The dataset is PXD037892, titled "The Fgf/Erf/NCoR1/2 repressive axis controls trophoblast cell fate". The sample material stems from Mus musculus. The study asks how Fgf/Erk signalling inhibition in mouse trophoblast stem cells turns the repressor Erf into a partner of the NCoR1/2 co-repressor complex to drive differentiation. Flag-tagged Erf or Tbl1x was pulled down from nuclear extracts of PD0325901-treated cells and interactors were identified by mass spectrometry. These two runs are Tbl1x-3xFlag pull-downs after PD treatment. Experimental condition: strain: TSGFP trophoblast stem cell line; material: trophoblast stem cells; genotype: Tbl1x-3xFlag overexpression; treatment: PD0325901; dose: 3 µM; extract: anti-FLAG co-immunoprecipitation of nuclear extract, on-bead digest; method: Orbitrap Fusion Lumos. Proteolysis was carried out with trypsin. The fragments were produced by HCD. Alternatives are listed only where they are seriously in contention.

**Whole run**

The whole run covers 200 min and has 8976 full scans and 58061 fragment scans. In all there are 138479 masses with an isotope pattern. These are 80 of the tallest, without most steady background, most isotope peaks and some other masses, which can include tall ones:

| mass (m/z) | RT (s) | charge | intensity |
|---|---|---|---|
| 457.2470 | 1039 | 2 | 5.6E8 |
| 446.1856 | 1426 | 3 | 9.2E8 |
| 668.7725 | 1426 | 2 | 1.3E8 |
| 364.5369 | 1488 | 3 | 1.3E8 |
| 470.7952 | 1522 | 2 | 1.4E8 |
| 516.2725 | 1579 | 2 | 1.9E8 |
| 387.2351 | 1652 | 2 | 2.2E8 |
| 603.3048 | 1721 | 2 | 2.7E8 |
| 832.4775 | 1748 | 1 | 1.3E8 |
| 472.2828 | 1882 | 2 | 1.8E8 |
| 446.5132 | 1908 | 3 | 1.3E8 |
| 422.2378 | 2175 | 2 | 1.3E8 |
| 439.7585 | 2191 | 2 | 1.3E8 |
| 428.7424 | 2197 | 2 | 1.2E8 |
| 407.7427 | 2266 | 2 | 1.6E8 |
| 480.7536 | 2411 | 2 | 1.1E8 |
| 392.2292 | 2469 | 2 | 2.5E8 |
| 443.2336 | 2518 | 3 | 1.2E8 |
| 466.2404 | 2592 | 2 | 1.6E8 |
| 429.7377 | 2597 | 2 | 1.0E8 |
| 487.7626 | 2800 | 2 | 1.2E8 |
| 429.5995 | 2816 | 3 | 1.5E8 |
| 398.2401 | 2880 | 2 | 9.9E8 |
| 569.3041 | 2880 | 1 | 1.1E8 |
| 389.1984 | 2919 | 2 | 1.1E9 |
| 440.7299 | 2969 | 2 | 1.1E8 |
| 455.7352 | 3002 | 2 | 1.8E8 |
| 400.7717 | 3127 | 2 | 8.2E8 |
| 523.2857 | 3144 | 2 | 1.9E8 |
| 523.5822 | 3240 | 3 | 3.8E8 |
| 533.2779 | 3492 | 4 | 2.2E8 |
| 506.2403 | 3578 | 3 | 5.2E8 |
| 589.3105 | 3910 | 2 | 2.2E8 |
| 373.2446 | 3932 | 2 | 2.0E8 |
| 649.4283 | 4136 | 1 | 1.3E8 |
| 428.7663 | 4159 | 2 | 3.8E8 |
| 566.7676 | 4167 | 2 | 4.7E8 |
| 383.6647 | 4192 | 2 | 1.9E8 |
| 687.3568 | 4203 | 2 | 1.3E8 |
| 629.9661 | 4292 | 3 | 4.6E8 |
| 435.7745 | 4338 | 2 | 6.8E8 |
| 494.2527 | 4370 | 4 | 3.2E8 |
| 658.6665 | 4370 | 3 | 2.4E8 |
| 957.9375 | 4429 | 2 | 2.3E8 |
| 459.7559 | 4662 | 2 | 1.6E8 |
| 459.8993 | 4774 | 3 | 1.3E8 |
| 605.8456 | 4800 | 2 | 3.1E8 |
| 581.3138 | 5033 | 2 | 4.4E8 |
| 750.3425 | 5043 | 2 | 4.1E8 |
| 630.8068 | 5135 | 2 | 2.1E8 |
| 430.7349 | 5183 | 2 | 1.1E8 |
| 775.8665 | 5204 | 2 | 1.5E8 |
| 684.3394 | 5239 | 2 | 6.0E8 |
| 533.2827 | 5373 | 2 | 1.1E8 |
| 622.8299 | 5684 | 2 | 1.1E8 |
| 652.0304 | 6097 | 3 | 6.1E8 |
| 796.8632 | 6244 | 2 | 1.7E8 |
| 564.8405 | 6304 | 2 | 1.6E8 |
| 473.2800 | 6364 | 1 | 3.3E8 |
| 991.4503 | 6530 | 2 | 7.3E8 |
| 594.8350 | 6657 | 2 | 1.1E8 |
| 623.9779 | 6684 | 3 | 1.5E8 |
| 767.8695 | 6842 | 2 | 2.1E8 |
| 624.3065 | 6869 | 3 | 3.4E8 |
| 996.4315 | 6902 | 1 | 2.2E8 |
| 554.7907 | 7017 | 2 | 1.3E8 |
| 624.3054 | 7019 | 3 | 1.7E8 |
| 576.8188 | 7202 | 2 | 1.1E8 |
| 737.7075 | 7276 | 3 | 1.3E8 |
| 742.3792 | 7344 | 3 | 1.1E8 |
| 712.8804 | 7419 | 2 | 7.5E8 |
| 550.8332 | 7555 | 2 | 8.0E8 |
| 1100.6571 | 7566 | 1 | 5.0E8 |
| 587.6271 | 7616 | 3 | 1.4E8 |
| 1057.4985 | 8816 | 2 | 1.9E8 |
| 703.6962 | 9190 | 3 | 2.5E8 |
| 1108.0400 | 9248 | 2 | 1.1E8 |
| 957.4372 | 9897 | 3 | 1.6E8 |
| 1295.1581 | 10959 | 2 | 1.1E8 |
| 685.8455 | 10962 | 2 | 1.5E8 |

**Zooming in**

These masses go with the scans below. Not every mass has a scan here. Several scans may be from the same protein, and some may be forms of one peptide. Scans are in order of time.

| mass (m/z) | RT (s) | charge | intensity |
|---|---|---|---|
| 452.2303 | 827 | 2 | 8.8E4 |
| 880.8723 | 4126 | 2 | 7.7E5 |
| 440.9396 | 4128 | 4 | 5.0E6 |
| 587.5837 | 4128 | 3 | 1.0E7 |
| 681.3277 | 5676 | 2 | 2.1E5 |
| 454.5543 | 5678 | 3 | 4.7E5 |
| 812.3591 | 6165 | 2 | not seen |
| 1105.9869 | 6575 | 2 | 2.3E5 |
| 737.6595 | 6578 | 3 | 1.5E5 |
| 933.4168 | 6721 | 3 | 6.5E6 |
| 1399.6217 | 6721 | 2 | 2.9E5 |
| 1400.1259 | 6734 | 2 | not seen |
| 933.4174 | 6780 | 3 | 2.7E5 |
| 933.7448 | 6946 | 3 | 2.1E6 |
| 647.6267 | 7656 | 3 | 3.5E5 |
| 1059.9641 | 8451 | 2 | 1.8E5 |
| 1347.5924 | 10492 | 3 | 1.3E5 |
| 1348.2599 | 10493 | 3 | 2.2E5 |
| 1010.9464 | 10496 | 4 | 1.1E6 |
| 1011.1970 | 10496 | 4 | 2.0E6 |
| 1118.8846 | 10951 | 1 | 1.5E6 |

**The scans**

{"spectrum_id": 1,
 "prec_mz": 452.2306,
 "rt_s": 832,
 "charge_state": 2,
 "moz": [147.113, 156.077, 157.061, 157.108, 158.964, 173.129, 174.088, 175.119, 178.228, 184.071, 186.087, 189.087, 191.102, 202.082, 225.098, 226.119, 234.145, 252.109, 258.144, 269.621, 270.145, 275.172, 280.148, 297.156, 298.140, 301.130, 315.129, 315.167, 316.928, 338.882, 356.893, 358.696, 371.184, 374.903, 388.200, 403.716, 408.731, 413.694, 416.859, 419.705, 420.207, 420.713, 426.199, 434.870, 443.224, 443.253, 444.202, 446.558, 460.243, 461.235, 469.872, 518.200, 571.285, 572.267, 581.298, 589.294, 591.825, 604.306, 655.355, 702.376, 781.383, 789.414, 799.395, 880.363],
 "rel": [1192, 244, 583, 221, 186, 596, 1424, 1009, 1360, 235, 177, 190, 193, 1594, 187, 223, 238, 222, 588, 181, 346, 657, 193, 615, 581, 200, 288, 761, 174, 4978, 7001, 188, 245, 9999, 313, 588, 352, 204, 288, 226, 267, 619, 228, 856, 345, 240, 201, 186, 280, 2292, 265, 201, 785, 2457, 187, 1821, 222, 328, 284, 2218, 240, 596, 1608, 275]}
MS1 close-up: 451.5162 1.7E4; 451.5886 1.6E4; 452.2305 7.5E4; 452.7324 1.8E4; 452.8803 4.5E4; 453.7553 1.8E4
Shortlist:
1. NSLQGEQK (99%)
Annotation:
147.11 y1
174.09 a2
184.07 b2-H2O
202.08 b2
258.14 y2-NH3
275.17 y2
297.16 b3-H2O
298.14 b3-NH3
315.13 internal QGE
315.17 b3
426.20 b4-NH3
443.22 b4
444.20 y4-NH3
461.24 y4
571.29 y5-H2O
572.27 y5-NH3
589.29 y5
702.38 y6
789.41 y7

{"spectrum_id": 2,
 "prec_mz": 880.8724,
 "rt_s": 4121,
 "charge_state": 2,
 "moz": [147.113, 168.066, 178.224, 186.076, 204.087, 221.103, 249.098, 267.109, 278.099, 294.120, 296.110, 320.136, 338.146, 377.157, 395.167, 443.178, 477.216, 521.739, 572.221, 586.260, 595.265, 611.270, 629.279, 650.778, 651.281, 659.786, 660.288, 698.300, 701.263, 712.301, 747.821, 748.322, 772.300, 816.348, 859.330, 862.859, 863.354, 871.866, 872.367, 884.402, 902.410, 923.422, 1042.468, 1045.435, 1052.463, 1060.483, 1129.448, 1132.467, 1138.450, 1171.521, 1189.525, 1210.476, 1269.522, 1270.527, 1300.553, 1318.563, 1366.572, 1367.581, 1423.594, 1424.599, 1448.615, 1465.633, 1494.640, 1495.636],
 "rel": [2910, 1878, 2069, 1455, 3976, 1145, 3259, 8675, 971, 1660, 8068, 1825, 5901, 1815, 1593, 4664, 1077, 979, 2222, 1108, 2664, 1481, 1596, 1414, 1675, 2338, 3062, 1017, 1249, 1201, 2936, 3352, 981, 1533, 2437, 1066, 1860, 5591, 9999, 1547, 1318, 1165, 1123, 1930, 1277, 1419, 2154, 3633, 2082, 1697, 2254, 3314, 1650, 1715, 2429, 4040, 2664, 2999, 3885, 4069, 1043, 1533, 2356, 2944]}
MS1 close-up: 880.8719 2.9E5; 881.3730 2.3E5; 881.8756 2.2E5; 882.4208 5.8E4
Shortlist:
1. EHAGPHSSVSAEEFC(mmts)K (99%)
Annotation:
147.11 y1
249.10 b2-H2O
267.11 b2
278.10 y2-H2O
296.11 y2
320.14 b3-H2O
338.15 b3
377.16 b4-H2O
395.17 b4
443.18 y3
521.74 b11-H2O++
572.22 y4
586.26 b12-H2O++
595.27 b12++
611.27 b6-H2O
629.28 b6
650.78 b13-H2O++
651.28 b13-H2O++ 13C
659.79 b13++
660.29 b13++ 13C
698.30 b7-H2O
701.26 y5
712.30 y13++
747.82 y14++
748.32 y14++ 13C
772.30 y6
816.35 y15++
859.33 y7
871.87 precursor-H2O++
872.37 precursor-H2O++ 13C
884.40 b9-H2O
902.41 b9
1042.47 b11-H2O
1045.44 y9
1060.48 b11
1132.47 y10
1171.52 b12-H2O
1189.53 b12
1269.52 y11
1270.53 y11 13C
1300.55 b13-H2O
1318.56 b13
1366.57 y12
1367.58 y12 13C
1423.59 y13
1424.60 y13 13C
1465.63 b14
1494.64 y14
1495.64 y14 13C

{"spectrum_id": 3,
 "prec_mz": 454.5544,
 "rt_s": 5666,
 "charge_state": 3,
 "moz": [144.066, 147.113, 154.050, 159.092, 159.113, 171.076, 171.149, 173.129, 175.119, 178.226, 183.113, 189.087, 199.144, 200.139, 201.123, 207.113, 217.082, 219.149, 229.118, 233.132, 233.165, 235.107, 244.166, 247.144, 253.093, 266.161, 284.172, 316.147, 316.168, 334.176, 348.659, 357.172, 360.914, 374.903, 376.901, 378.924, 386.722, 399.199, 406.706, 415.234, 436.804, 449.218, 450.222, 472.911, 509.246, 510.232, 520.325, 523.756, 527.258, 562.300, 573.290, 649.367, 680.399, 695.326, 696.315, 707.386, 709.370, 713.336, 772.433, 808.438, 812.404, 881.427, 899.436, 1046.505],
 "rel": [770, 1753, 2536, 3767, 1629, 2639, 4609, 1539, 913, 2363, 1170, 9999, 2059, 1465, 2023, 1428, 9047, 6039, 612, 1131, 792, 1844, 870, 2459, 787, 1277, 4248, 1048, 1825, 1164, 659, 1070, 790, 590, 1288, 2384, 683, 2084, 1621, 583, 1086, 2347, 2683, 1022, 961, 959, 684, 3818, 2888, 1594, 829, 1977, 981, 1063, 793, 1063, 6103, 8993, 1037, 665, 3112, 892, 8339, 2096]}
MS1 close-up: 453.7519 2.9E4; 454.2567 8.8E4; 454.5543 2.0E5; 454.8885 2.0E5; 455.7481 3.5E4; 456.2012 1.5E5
Shortlist:
1. SEVFSVWQDHK (99%)
Annotation:
147.11 y1
159.09 imm. W
189.09 a2
201.12 internal EV-CO
207.11 internal FS-CO
217.08 b2
219.15 internal VF-CO
229.12 internal EV
235.11 internal FS
247.14 internal VF
253.09 internal DH
266.16 y2-H2O
284.17 y2
316.15 b3
316.17 internal VFS-H2O
334.18 internal VFS
348.66 y5-NH3++
357.17 y5++
399.20 y3
406.71 y6++
450.22 y7++
509.25 y4-H2O
510.23 y4-NH3
523.76 y8++
527.26 y4
573.29 y9++
695.33 y5-H2O
696.32 y5-NH3
713.34 y5
812.40 y6
881.43 y7-H2O
899.44 y7
1046.51 y8

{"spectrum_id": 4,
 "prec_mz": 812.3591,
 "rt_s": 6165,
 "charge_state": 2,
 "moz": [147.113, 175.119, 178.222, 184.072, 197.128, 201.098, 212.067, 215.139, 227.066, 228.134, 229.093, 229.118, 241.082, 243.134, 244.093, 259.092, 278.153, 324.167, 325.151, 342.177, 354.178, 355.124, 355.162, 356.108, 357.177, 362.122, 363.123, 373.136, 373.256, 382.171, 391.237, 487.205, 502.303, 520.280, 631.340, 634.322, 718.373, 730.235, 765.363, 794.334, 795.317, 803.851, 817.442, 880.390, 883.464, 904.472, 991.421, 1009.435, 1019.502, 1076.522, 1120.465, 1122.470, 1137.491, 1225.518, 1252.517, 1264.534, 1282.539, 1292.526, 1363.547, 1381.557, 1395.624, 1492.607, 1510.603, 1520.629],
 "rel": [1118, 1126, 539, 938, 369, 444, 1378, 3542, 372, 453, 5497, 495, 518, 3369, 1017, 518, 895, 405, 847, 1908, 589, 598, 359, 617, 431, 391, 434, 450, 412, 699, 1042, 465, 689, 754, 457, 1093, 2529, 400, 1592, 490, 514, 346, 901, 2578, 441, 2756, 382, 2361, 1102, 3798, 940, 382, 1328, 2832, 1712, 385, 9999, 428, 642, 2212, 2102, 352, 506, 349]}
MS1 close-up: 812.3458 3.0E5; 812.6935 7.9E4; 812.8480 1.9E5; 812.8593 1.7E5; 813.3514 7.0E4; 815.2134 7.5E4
Shortlist:
1. NNLGC(mmts)GDSVSEEVVR (99%)
Annotation:
175.12 y1
201.10 a2
212.07 b2-NH3
228.13 internal NL
229.09 b2
229.12 internal EV
241.08 internal EE-H2O
259.09 internal EE
324.17 b3-H2O
325.15 b3-NH3
342.18 b3
373.26 y3
382.17 b4-NH3
502.30 y4
631.34 y5
718.37 y6
803.85 precursor-NH3++
817.44 y7
904.47 y8
1019.50 y9
1076.52 y10
1225.52 y11
1264.53 y12-H2O
1282.54 y12
1395.62 y13

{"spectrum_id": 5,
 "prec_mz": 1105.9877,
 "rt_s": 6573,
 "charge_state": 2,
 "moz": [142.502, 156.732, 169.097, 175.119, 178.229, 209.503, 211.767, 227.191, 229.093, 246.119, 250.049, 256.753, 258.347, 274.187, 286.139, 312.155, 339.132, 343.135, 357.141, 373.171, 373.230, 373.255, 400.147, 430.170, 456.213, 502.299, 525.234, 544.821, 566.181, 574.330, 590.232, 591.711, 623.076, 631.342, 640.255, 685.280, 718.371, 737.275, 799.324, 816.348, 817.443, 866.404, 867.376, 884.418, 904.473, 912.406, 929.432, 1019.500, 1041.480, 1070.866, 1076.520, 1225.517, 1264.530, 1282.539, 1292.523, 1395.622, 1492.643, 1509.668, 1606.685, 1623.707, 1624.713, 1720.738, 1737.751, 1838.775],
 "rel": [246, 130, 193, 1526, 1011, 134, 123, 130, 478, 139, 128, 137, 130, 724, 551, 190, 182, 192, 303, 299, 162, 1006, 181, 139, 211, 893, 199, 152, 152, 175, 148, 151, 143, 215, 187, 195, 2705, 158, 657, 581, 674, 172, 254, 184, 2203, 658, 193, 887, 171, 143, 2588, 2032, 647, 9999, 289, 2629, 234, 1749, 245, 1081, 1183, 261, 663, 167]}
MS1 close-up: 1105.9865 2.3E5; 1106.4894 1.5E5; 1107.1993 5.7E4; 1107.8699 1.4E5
Against scan 4, this peptide measures about 587.26 Da heavier. The peaks in common include scan 4's y6, y7, y8, y9, y10, y11, y12 and y13. Moved by the same mass: scan 4's b2 to 816.35 (b8 here), b3 to 929.43 (b9 here).
Shortlist:
1. VADSTNNNLGC(mmts)GDSVSEEVVR (99%)
Annotation:
175.12 y1
229.09 internal NN
274.19 y2
286.14 b3
343.14 internal NNN
373.17 b4
373.26 y3
456.21 b5-H2O
502.30 y4
631.34 y5
685.28 b7-NH3
718.37 y6
799.32 b8-NH3
816.35 b8
817.44 y7
904.47 y8
912.41 b9-NH3
929.43 b9
1019.50 y9
1076.52 y10
1225.52 y11
1264.53 y12-H2O
1282.54 y12
1395.62 y13
1492.64 y14-NH3
1509.67 y14
1606.69 y15-NH3
1623.71 y15
1624.71 y15 13C
1720.74 y16-NH3
1737.75 y16

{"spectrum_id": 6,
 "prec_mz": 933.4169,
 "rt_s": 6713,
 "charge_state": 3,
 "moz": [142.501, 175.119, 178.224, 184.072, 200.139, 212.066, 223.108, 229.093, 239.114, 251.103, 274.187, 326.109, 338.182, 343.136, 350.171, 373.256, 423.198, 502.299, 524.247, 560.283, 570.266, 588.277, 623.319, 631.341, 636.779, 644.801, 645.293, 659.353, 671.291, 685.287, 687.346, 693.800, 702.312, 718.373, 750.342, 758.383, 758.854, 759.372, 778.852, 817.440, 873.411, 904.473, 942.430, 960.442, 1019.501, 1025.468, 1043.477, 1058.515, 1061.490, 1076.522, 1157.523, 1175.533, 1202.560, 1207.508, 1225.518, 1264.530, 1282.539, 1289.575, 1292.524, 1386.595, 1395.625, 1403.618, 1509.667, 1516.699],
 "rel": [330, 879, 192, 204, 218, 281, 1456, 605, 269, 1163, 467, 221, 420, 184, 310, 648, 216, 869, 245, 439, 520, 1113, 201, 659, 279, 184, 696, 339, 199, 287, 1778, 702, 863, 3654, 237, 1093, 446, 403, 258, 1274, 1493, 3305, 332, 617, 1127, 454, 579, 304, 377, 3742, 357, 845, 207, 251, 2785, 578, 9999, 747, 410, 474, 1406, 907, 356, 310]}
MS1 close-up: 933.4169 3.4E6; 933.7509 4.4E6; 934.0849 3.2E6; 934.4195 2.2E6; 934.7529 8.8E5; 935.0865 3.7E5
Relative to scan 5, this peptide measures about 587.27 Da heavier. Recurring here: scan 5's y7, y8, y9, y10, y11, y12, y13 and y14. Moved by the same mass: that scan's b3 to 873.41 (b8 here), b4 to 960.44 (b9 here), b8 to 1403.62 (b13 here), b9 to 1516.70 (b14 here).
Shortlist:
1. SYVTHVADSTNNNLGC(mmts)GDSVSEEVVR (99%)
Annotation:
175.12 y1
223.11 a2
229.09 internal NN
239.11 internal TH
251.10 b2
274.19 y2
338.18 internal VTH
343.14 internal NNN
350.17 b3
373.26 y3
423.20 internal HVAD
502.30 y4
560.28 a5
570.27 b5-H2O
588.28 b5
631.34 y5
636.78 b12-NH3++
645.29 b12++
659.35 a6
687.35 b6
693.80 b13-NH3++
702.31 b13++
718.37 y6
750.34 b14-NH3++
758.38 b7
758.85 b14++
778.85 b15-NH3++
817.44 y7
873.41 b8
904.47 y8
942.43 b9-H2O
960.44 b9
1019.50 y9
1043.48 b10-H2O
1058.52 y10-H2O
1061.49 b10
1076.52 y10
1157.52 b11-H2O
1175.53 b11
1207.51 y11-H2O
1225.52 y11
1264.53 y12-H2O
1282.54 y12
1289.58 b12
1386.60 b13-NH3
1395.63 y13
1403.62 b13
1509.67 y14
1516.70 b14

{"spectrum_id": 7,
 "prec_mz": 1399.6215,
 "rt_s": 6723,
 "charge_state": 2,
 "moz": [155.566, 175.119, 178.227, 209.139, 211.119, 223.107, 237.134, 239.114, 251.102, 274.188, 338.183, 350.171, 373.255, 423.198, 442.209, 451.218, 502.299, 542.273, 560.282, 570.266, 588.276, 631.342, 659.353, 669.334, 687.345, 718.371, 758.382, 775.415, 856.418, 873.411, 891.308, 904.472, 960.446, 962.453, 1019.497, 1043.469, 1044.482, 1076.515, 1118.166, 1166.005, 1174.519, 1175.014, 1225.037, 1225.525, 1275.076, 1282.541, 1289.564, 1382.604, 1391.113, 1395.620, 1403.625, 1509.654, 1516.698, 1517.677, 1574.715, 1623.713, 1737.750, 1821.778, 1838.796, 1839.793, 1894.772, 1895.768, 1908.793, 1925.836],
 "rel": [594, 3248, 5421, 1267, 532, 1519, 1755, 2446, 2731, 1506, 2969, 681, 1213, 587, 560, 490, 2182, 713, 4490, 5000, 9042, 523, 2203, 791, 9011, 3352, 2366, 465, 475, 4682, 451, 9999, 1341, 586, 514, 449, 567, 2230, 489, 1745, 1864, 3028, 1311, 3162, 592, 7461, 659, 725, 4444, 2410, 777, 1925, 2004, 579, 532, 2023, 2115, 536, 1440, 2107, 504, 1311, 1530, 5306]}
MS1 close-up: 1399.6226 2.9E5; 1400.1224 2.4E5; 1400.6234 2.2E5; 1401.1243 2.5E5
The same neutral mass as scan 6, in a different charge state and at about the same time. The peaks in common include scan 6's y6, y8, y9, y10, y11, y12, y13 and y14.
Shortlist:
1. SYVTHVADSTNNNLGC(mmts)GDSVSEEVVR (99%)
Annotation:
175.12 y1
209.14 internal HV-CO
211.12 internal TH-CO
223.11 a2
237.13 internal HV
239.11 internal TH
251.10 b2
274.19 y2
338.18 internal VTH
350.17 b3
373.26 y3
423.20 internal HVAD
451.22 b4
502.30 y4
560.28 a5
570.27 b5-H2O
588.28 b5
631.34 y5
659.35 a6
669.33 b6-H2O
687.35 b6
718.37 y6
758.38 b7
873.41 b8
904.47 y8
960.45 b9
1019.50 y9
1043.47 b10-H2O
1076.52 y10
1166.01 y22-NH3++
1174.52 y22++
1175.01 y22++ 13C
1225.04 y23++
1225.53 y11
1282.54 y12
1289.56 b12
1391.11 precursor-NH3++
1395.62 y13
1403.63 b13
1509.65 y14
1516.70 b14
1623.71 y15
1737.75 y16
1821.78 y17-NH3
1838.80 y17
1839.79 y17 13C
1894.77 b18
1908.79 y18-NH3
1925.84 y18

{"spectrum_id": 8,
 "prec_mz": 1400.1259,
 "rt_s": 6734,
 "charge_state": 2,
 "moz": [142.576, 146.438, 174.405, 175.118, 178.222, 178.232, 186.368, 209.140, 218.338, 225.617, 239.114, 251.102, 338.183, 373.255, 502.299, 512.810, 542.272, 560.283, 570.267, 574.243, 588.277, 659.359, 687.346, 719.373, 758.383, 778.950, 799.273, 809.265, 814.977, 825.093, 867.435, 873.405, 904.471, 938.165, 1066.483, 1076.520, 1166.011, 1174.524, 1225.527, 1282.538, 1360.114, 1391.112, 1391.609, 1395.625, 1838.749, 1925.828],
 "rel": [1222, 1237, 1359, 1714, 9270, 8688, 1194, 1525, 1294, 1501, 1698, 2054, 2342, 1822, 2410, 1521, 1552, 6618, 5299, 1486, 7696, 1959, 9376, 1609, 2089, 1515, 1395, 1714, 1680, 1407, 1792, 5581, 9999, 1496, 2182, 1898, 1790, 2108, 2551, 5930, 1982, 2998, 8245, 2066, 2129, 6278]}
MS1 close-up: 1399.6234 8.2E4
Shortlist:
1. SYVTHVADSTNNNLGC(mmts)GDSVSEEVVR via the M+1 peak (99%)
Annotation:
175.12 y1
239.11 internal TH
251.10 b2
338.18 internal VTH
373.26 y3
502.30 y4
560.28 a5
570.27 b5-H2O
588.28 b5
687.35 b6
758.38 b7
873.41 b8
904.47 y8
1076.52 y10
1166.01 y22-NH3++
1174.52 y22++
1225.53 y11
1282.54 y12
1391.11 precursor-NH3++
1391.61 precursor-NH3++ 13C
1395.63 y13
1925.83 y18

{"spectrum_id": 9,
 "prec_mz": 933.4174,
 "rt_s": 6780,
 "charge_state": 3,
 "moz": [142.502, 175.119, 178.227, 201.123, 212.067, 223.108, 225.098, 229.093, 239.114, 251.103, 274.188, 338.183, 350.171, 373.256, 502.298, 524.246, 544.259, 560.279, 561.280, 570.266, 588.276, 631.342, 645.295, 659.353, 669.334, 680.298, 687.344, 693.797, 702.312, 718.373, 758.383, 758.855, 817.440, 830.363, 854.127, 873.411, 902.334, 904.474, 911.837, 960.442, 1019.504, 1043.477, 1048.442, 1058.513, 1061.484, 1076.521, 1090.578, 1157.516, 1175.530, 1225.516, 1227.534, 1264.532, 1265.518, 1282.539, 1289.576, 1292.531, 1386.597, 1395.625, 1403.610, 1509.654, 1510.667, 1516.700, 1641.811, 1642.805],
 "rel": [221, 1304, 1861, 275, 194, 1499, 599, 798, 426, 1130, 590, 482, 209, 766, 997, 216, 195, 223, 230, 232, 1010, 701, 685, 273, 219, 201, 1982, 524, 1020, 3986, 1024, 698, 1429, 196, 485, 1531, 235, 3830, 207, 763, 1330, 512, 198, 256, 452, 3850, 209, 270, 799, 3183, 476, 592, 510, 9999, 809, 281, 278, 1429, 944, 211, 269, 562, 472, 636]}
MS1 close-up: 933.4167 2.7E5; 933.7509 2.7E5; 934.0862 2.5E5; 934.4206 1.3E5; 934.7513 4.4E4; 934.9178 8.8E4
Same precursor as scan 6. Recurring here: that scan's y7, y8, y9, y10, y11, y12, y13 and y14.
Shortlist:
1. SYVTHVADSTNNNLGC(mmts)GDSVSEEVVR (99%)
Annotation:
175.12 y1
201.12 internal VT
223.11 a2
229.09 internal NN
239.11 internal TH
251.10 b2
274.19 y2
338.18 internal VTH
350.17 b3
373.26 y3
502.30 y4
560.28 a5
570.27 b5-H2O
588.28 b5
631.34 y5
645.30 b12++
659.35 a6
669.33 b6-H2O
687.34 b6
693.80 b13-NH3++
702.31 b13++
718.37 y6
758.38 b7
758.86 b14++
817.44 y7
873.41 b8
904.47 y8
960.44 b9
1019.50 y9
1043.48 b10-H2O
1058.51 y10-H2O
1061.48 b10
1076.52 y10
1157.52 b11-H2O
1175.53 b11
1225.52 y11
1264.53 y12-H2O
1265.52 y12-NH3
1282.54 y12
1289.58 b12
1386.60 b13-NH3
1395.63 y13
1403.61 b13
1509.65 y14
1510.67 y14 13C
1516.70 b14

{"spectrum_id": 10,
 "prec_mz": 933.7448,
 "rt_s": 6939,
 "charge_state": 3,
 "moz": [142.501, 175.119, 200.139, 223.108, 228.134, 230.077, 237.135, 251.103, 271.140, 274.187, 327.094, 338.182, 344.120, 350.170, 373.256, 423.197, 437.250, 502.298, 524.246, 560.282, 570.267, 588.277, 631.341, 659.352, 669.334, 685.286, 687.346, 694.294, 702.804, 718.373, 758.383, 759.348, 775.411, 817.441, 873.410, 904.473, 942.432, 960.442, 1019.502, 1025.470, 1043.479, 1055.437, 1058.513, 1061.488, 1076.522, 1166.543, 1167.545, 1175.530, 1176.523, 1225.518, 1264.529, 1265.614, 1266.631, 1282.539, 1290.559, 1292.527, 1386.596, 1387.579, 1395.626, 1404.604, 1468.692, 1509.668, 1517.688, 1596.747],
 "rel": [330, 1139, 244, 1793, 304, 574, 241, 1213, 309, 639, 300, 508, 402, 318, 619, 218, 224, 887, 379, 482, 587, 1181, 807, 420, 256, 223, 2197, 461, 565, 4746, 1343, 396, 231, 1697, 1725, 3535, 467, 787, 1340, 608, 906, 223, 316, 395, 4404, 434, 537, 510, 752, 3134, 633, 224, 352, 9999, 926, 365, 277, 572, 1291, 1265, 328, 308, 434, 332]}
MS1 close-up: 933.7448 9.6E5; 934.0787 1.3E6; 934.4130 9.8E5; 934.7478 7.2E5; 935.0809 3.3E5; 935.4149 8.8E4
Relative to scan 9, the neutral mass is about 0.98 Da heavier. Shared peaks include scan 9's y7, y8, y9, y10, y11, y12, y13 and y14. Moved by the same mass, divided by the ion's charge: that scan's b11 to 1176.52, b12 to 1290.56, b13 to 1404.60, b13++ to 702.80, b14 to 1517.69.
Shortlist:
1. SYVTHVADSTN(deam)NNLGC(mmts)GDSVSEEVVR (55%)
2. SYVTHVADSTNN(deam)NLGC(mmts)GDSVSEEVVR (45%)
These differ only in where the modification sits.
Annotation, taking the likeliest candidate:
175.12 y1
200.14 internal NL-CO
223.11 a2
228.13 internal NL
230.08 internal N(deam)N
237.14 internal HV
251.10 b2
274.19 y2
338.18 internal VTH
344.12 internal N(deam)NN
350.17 b3
373.26 y3
423.20 internal HVAD
437.25 internal VTHV
502.30 y4
560.28 a5
570.27 b5-H2O
588.28 b5
631.34 y5
659.35 a6
669.33 b6-H2O
687.35 b6
694.29 b13-NH3++
702.80 b13++
718.37 y6
758.38 b7
759.35 b14++
817.44 y7
873.41 b8
904.47 y8
942.43 b9-H2O
960.44 b9
1019.50 y9
1043.48 b10-H2O
1058.51 y10-H2O
1061.49 b10
1076.52 y10
1176.52 b11
1225.52 y11
1264.53 y12-H2O
1282.54 y12
1290.56 b12
1386.60 b13-H2O
1387.58 b13-NH3
1395.63 y13
1404.60 b13
1509.67 y14
1517.69 b14

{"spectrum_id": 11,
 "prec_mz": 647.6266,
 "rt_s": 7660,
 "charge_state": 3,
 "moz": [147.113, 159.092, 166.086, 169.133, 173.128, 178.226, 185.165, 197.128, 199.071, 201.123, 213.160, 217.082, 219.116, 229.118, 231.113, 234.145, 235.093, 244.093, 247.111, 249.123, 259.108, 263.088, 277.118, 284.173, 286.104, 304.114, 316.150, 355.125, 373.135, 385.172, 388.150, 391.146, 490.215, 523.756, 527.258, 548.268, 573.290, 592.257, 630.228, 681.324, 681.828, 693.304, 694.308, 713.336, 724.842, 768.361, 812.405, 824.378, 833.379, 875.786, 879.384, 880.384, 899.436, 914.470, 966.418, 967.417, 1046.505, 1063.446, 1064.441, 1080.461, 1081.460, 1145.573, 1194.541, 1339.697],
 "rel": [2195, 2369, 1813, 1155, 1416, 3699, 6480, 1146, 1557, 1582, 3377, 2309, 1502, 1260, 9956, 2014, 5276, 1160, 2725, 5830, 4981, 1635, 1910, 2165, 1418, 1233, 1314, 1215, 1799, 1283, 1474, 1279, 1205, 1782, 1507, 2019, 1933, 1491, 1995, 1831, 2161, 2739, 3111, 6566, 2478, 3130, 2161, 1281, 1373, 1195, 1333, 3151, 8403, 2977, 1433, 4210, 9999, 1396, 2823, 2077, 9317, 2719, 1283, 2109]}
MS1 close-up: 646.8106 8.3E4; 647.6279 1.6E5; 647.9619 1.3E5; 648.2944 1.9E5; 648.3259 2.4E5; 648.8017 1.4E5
Compared with scan 3, the neutral mass is about 579.22 Da heavier. Shared peaks include that scan's y2, y4, y5, y6, y7, y8, y8++ and y9++.
Shortlist:
1. EFESSSEVFSVWQDHK (99%)
Annotation:
147.11 y1
159.09 imm. W
249.12 a2
259.11 b2-H2O
277.12 b2
284.17 y2
286.10 internal ESS-H2O
304.11 internal ESS
316.15 internal SEV
388.15 b3-H2O
391.15 internal ESSS
523.76 y8++
527.26 y4
573.29 y9++
681.32 y11++
681.83 y11++ 13C
713.34 y5
724.84 y12++
768.36 y13++
812.41 y6
899.44 y7
1046.51 y8
1145.57 y9

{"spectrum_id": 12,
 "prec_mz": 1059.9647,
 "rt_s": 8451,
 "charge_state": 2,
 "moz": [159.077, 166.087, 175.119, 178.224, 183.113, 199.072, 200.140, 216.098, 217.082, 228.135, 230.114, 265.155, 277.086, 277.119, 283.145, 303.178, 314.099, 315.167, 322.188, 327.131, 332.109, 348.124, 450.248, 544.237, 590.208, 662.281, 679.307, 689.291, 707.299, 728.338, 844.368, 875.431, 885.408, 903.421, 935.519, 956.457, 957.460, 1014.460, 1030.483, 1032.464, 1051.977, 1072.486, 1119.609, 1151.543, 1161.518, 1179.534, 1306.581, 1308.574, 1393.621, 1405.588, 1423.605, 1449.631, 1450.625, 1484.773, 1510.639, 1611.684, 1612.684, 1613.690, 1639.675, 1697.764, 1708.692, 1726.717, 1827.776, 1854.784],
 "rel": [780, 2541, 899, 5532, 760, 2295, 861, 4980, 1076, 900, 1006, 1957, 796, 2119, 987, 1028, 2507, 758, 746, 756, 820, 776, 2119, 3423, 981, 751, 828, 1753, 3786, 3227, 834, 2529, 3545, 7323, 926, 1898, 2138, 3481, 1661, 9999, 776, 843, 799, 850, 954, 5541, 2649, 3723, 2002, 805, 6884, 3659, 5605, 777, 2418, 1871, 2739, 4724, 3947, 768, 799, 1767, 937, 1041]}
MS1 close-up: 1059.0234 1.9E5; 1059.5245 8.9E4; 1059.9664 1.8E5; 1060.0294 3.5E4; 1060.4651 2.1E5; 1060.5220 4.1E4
Shortlist:
1. EEERYPVEFEDSESQVF (99%)
Annotation:
166.09 y1
199.07 internal SE-H2O
200.14 internal QV-CO
216.10 internal SQ
217.08 internal SE
228.14 internal QV
265.16 y2
277.12 internal EF
314.10 internal EDS-H2O
315.17 internal SQV
332.11 internal EDS
544.24 b4
679.31 a5
689.29 b5-H2O
707.30 b5
875.43 a7
885.41 b7-H2O
903.42 b7
1014.46 b8-H2O
1032.46 b8
1151.54 a9
1161.52 b9-H2O
1179.53 b9
1308.57 b10
1405.59 b11-H2O
1423.61 b11
1510.64 b12
1611.68 a13
1612.68 a13 13C
1613.69 a13 13C2
1639.68 b13
1708.69 b14-H2O
1726.72 b14
1854.78 b15

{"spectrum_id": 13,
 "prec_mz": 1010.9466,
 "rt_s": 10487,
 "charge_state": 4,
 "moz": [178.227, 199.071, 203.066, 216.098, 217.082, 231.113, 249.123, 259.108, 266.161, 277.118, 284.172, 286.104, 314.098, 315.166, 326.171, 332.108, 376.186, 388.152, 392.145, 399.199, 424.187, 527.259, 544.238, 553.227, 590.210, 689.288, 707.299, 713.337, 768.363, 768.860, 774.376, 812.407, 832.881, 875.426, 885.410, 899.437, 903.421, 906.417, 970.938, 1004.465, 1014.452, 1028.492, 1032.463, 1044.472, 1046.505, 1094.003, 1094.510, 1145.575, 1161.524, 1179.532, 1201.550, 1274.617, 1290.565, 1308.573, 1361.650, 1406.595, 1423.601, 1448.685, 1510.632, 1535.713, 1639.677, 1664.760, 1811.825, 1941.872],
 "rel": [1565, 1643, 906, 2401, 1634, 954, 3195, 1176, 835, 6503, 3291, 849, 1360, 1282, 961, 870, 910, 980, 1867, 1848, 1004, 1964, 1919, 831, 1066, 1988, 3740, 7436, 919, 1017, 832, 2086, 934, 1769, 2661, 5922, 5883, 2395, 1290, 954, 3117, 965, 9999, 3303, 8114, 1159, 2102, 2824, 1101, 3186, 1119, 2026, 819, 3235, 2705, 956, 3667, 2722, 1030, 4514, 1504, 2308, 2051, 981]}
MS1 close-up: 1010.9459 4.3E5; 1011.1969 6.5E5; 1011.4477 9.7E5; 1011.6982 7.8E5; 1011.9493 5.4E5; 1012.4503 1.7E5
Compared with scan 12, this peptide measures about 1921.84 Da heavier. Shared peaks include that scan's b5, b7, b8, b9, b10, b11, b12 and b13.
Shortlist:
1. EEERYPVEFEDSESQVFEFESSSEVFSVWQDHK (99%)
Annotation:
199.07 internal SE-H2O
203.07 internal DS
216.10 internal SQ
217.08 internal SE
249.12 internal EF-CO
259.11 internal EF-H2O
266.16 y2-H2O
277.12 internal EF
284.17 y2
314.10 internal EDS-H2O
315.17 internal SQV
326.17 internal PVE
332.11 internal EDS
376.19 internal VEF
392.15 internal FED
399.20 y3
424.19 internal FEF
527.26 y4
544.24 b4
553.23 internal FEFE
689.29 b5-H2O
707.30 b5
713.34 y5
768.36 y13++
768.86 y13++ 13C
812.41 y6
832.88 y14++
875.43 a7
885.41 b7-H2O
899.44 y7
903.42 b7
906.42 y15++
970.94 y16++
1004.47 a8
1014.45 b8-H2O
1028.49 y8-H2O
1032.46 b8
1044.47 y17++
1046.51 y8
1094.00 y18++
1094.51 y18++ 13C
1145.58 y9
1161.52 b9-H2O
1179.53 b9
1201.55 y20++
1274.62 y10
1290.57 b10-H2O
1308.57 b10
1361.65 y11
1423.60 b11
1448.69 y12
1510.63 b12
1535.71 y13
1639.68 b13
1664.76 y14
1811.83 y15

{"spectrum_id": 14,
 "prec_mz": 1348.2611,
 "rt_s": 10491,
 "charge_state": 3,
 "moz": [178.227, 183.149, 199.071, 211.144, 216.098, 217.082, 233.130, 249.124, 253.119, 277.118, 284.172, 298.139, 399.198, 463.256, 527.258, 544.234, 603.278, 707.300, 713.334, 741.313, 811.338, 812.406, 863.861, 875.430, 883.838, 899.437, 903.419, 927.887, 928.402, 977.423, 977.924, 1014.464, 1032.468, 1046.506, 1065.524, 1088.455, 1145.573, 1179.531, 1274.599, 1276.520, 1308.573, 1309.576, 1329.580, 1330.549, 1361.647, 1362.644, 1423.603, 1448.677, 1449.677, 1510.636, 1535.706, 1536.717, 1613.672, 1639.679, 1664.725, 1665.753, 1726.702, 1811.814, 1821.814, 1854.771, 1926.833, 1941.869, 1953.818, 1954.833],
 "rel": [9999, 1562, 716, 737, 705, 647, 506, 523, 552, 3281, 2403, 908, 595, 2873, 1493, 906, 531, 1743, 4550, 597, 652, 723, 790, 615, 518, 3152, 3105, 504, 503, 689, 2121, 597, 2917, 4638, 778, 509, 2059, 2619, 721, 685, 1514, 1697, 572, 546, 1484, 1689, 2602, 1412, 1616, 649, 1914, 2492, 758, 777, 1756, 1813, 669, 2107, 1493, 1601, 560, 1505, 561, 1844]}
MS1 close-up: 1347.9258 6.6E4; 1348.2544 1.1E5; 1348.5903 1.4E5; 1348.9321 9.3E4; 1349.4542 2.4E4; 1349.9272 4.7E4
Shortlist:
1. EEERYPVEFEDSESQVFEFESSSEVFSVWQDHK via the M+2 peak (99%)
Annotation:
199.07 internal SE-H2O
216.10 internal SQ
217.08 internal SE
249.12 internal EF-CO
277.12 internal EF
284.17 y2
399.20 y3
527.26 y4
544.23 b4
707.30 b5
713.33 y5
811.34 b13-H2O++
812.41 y6
863.86 b14++
875.43 a7
899.44 y7
903.42 b7
927.89 b15++
977.42 b16++
977.92 b16++ 13C
1014.46 b8-H2O
1032.47 b8
1046.51 y8
1145.57 y9
1179.53 b9
1308.57 b10
1309.58 y22++
1361.65 y11
1362.64 y11 13C
1423.60 b11
1448.68 y12
1449.68 y12 13C
1510.64 b12
1535.71 y13
1536.72 y13 13C
1639.68 b13
1726.70 b14
1811.81 y15
1854.77 b15
1953.82 b16
1954.83 b16 13C

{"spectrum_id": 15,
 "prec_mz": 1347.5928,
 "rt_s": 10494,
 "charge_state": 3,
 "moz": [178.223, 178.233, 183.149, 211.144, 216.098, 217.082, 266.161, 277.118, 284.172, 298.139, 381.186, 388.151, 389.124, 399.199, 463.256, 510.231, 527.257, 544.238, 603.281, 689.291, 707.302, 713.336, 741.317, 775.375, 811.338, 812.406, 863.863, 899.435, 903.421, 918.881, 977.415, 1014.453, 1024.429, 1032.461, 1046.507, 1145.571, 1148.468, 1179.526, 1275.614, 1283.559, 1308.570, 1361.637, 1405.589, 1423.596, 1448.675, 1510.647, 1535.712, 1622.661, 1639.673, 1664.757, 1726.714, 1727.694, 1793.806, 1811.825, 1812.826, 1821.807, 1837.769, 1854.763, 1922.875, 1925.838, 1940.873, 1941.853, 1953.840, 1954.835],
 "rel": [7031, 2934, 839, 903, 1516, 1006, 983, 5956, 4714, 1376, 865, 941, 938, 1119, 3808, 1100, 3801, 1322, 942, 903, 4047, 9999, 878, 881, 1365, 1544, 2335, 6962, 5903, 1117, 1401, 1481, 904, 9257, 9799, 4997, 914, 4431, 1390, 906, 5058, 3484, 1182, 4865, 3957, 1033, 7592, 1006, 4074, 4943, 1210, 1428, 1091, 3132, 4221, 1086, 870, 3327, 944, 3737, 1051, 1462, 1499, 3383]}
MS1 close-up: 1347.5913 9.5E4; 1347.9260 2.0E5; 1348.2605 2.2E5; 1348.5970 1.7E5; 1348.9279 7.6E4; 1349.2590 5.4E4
The same neutral mass as scan 13, in a different charge state and at about the same time. Recurring here: that scan's y7, y8, y9, y11, y12, y13, y14 and y15.
Shortlist:
1. EEERYPVEFEDSESQVFEFESSSEVFSVWQDHK (99%)
Annotation:
216.10 internal SQ
217.08 internal SE
266.16 y2-H2O
277.12 internal EF
284.17 y2
381.19 y3-H2O
399.20 y3
510.23 y4-NH3
527.26 y4
544.24 b4
689.29 b5-H2O
707.30 b5
713.34 y5
811.34 b13-H2O++
812.41 y6
863.86 b14++
899.44 y7
903.42 b7
918.88 b15-H2O++
977.42 b16++
1014.45 b8-H2O
1032.46 b8
1046.51 y8
1145.57 y9
1179.53 b9
1308.57 b10
1361.64 y11
1405.59 b11-H2O
1423.60 b11
1448.68 y12
1510.65 b12
1535.71 y13
1622.66 b13-NH3
1639.67 b13
1664.76 y14
1726.71 b14
1793.81 y15-H2O
1811.83 y15
1812.83 y15 13C
1821.81 b30++
1837.77 b15-NH3
1854.76 b15
1922.88 y16-H2O
1925.84 a16
1940.87 y16
1953.84 b16
1954.84 b16 13C

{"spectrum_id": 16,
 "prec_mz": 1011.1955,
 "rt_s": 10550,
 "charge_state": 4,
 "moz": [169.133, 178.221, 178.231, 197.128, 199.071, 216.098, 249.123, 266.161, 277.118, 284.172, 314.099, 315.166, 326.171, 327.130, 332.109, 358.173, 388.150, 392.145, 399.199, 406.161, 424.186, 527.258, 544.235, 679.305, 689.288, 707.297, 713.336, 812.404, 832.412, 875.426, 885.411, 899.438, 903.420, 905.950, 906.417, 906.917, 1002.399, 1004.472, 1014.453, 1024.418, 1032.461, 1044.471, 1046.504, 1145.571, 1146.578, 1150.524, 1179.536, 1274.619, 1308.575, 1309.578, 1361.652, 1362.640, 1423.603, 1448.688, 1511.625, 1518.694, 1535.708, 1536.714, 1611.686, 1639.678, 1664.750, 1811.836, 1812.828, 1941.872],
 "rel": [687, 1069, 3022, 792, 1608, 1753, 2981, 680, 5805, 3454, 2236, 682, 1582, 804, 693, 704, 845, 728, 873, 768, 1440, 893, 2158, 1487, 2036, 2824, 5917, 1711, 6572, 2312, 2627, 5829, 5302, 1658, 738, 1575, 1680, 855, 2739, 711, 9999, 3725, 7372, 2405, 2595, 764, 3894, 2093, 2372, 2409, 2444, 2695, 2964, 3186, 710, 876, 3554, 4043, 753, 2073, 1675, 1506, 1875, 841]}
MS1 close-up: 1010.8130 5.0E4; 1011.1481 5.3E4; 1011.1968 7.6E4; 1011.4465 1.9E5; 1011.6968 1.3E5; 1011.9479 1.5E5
Shortlist:
1. EEERYPVEFEDSESQVFEFESSSEVFSVWQDHK via the M+1 peak (99%)
Annotation:
169.13 internal PV-CO
197.13 internal PV
216.10 internal SQ
249.12 internal EF-CO
266.16 y2-H2O
277.12 internal EF
284.17 y2
314.10 internal EDS-H2O
315.17 internal SQV
326.17 internal PVE
332.11 internal EDS
388.15 internal EFE-H2O
392.15 internal FED
399.20 y3
406.16 internal EFE
424.19 internal FEF
527.26 y4
544.24 b4
679.31 a5
689.29 b5-H2O
707.30 b5
713.34 y5
812.40 y6
875.43 a7
885.41 b7-H2O
899.44 y7
903.42 b7
906.42 y15++
906.92 y15++ 13C
1004.47 a8
1014.45 b8-H2O
1032.46 b8
1044.47 y17++
1046.50 y8
1145.57 y9
1146.58 y9 13C
1179.54 b9
1274.62 y10
1308.58 b10
1309.58 y22++
1361.65 y11
1423.60 b11
1448.69 y12
1518.69 y13-NH3
1535.71 y13
1536.71 y13 13C
1611.69 a13
1639.68 b13
1664.75 y14
1811.84 y15
1812.83 y15 13C

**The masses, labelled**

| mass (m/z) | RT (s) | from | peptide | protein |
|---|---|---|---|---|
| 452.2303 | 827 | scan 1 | NSLQGEQK | Setx |
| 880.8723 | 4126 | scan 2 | EHAGPHSSVSAEEFC(mmts)K | Setx |
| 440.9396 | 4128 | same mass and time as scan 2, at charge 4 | EHAGPHSSVSAEEFC(mmts)K | Setx |
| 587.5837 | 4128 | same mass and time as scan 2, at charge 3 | EHAGPHSSVSAEEFC(mmts)K | Setx |
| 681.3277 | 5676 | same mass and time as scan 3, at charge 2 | SEVFSVWQDHK | Setx |
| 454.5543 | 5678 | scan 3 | SEVFSVWQDHK | Setx |
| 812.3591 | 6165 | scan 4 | NNLGC(mmts)GDSVSEEVVR | Setx |
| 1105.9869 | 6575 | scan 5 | VADSTNNNLGC(mmts)GDSVSEEVVR | Setx |
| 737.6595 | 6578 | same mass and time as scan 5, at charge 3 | VADSTNNNLGC(mmts)GDSVSEEVVR | Setx |
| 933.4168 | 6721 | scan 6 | SYVTHVADSTNNNLGC(mmts)GDSVSEEVVR | Setx |
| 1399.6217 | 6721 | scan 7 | SYVTHVADSTNNNLGC(mmts)GDSVSEEVVR | Setx |
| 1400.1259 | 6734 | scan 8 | SYVTHVADSTNNNLGC(mmts)GDSVSEEVVR via the M+1 peak | Setx |
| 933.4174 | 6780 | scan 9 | SYVTHVADSTNNNLGC(mmts)GDSVSEEVVR | Setx |
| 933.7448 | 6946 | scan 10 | SYVTHVADSTN(deam)NNLGC(mmts)GDSVSEEVVR (site uncertain) | Setx |
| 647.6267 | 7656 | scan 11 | EFESSSEVFSVWQDHK | Setx |
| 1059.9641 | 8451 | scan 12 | EEERYPVEFEDSESQVF | Setx |
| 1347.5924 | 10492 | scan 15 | EEERYPVEFEDSESQVFEFESSSEVFSVWQDHK | Setx |
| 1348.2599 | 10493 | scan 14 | EEERYPVEFEDSESQVFEFESSSEVFSVWQDHK via the M+2 peak | Setx |
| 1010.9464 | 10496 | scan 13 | EEERYPVEFEDSESQVFEFESSSEVFSVWQDHK | Setx |
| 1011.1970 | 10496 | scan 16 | EEERYPVEFEDSESQVFEFESSSEVFSVWQDHK via the M+1 peak | Setx |
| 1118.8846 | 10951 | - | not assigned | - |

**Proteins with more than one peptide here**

- Scans 1, 2, 3, 4, 5, 6, 7, 8, 9, 10, 11, 12, 13, 14, 15 and 16: 9 peptides of Probable helicase senataxin (Setx, A2AKX3). These scans cover residues 1052-1084, 1089-1122 and 1130-1145 of its 2646 residues.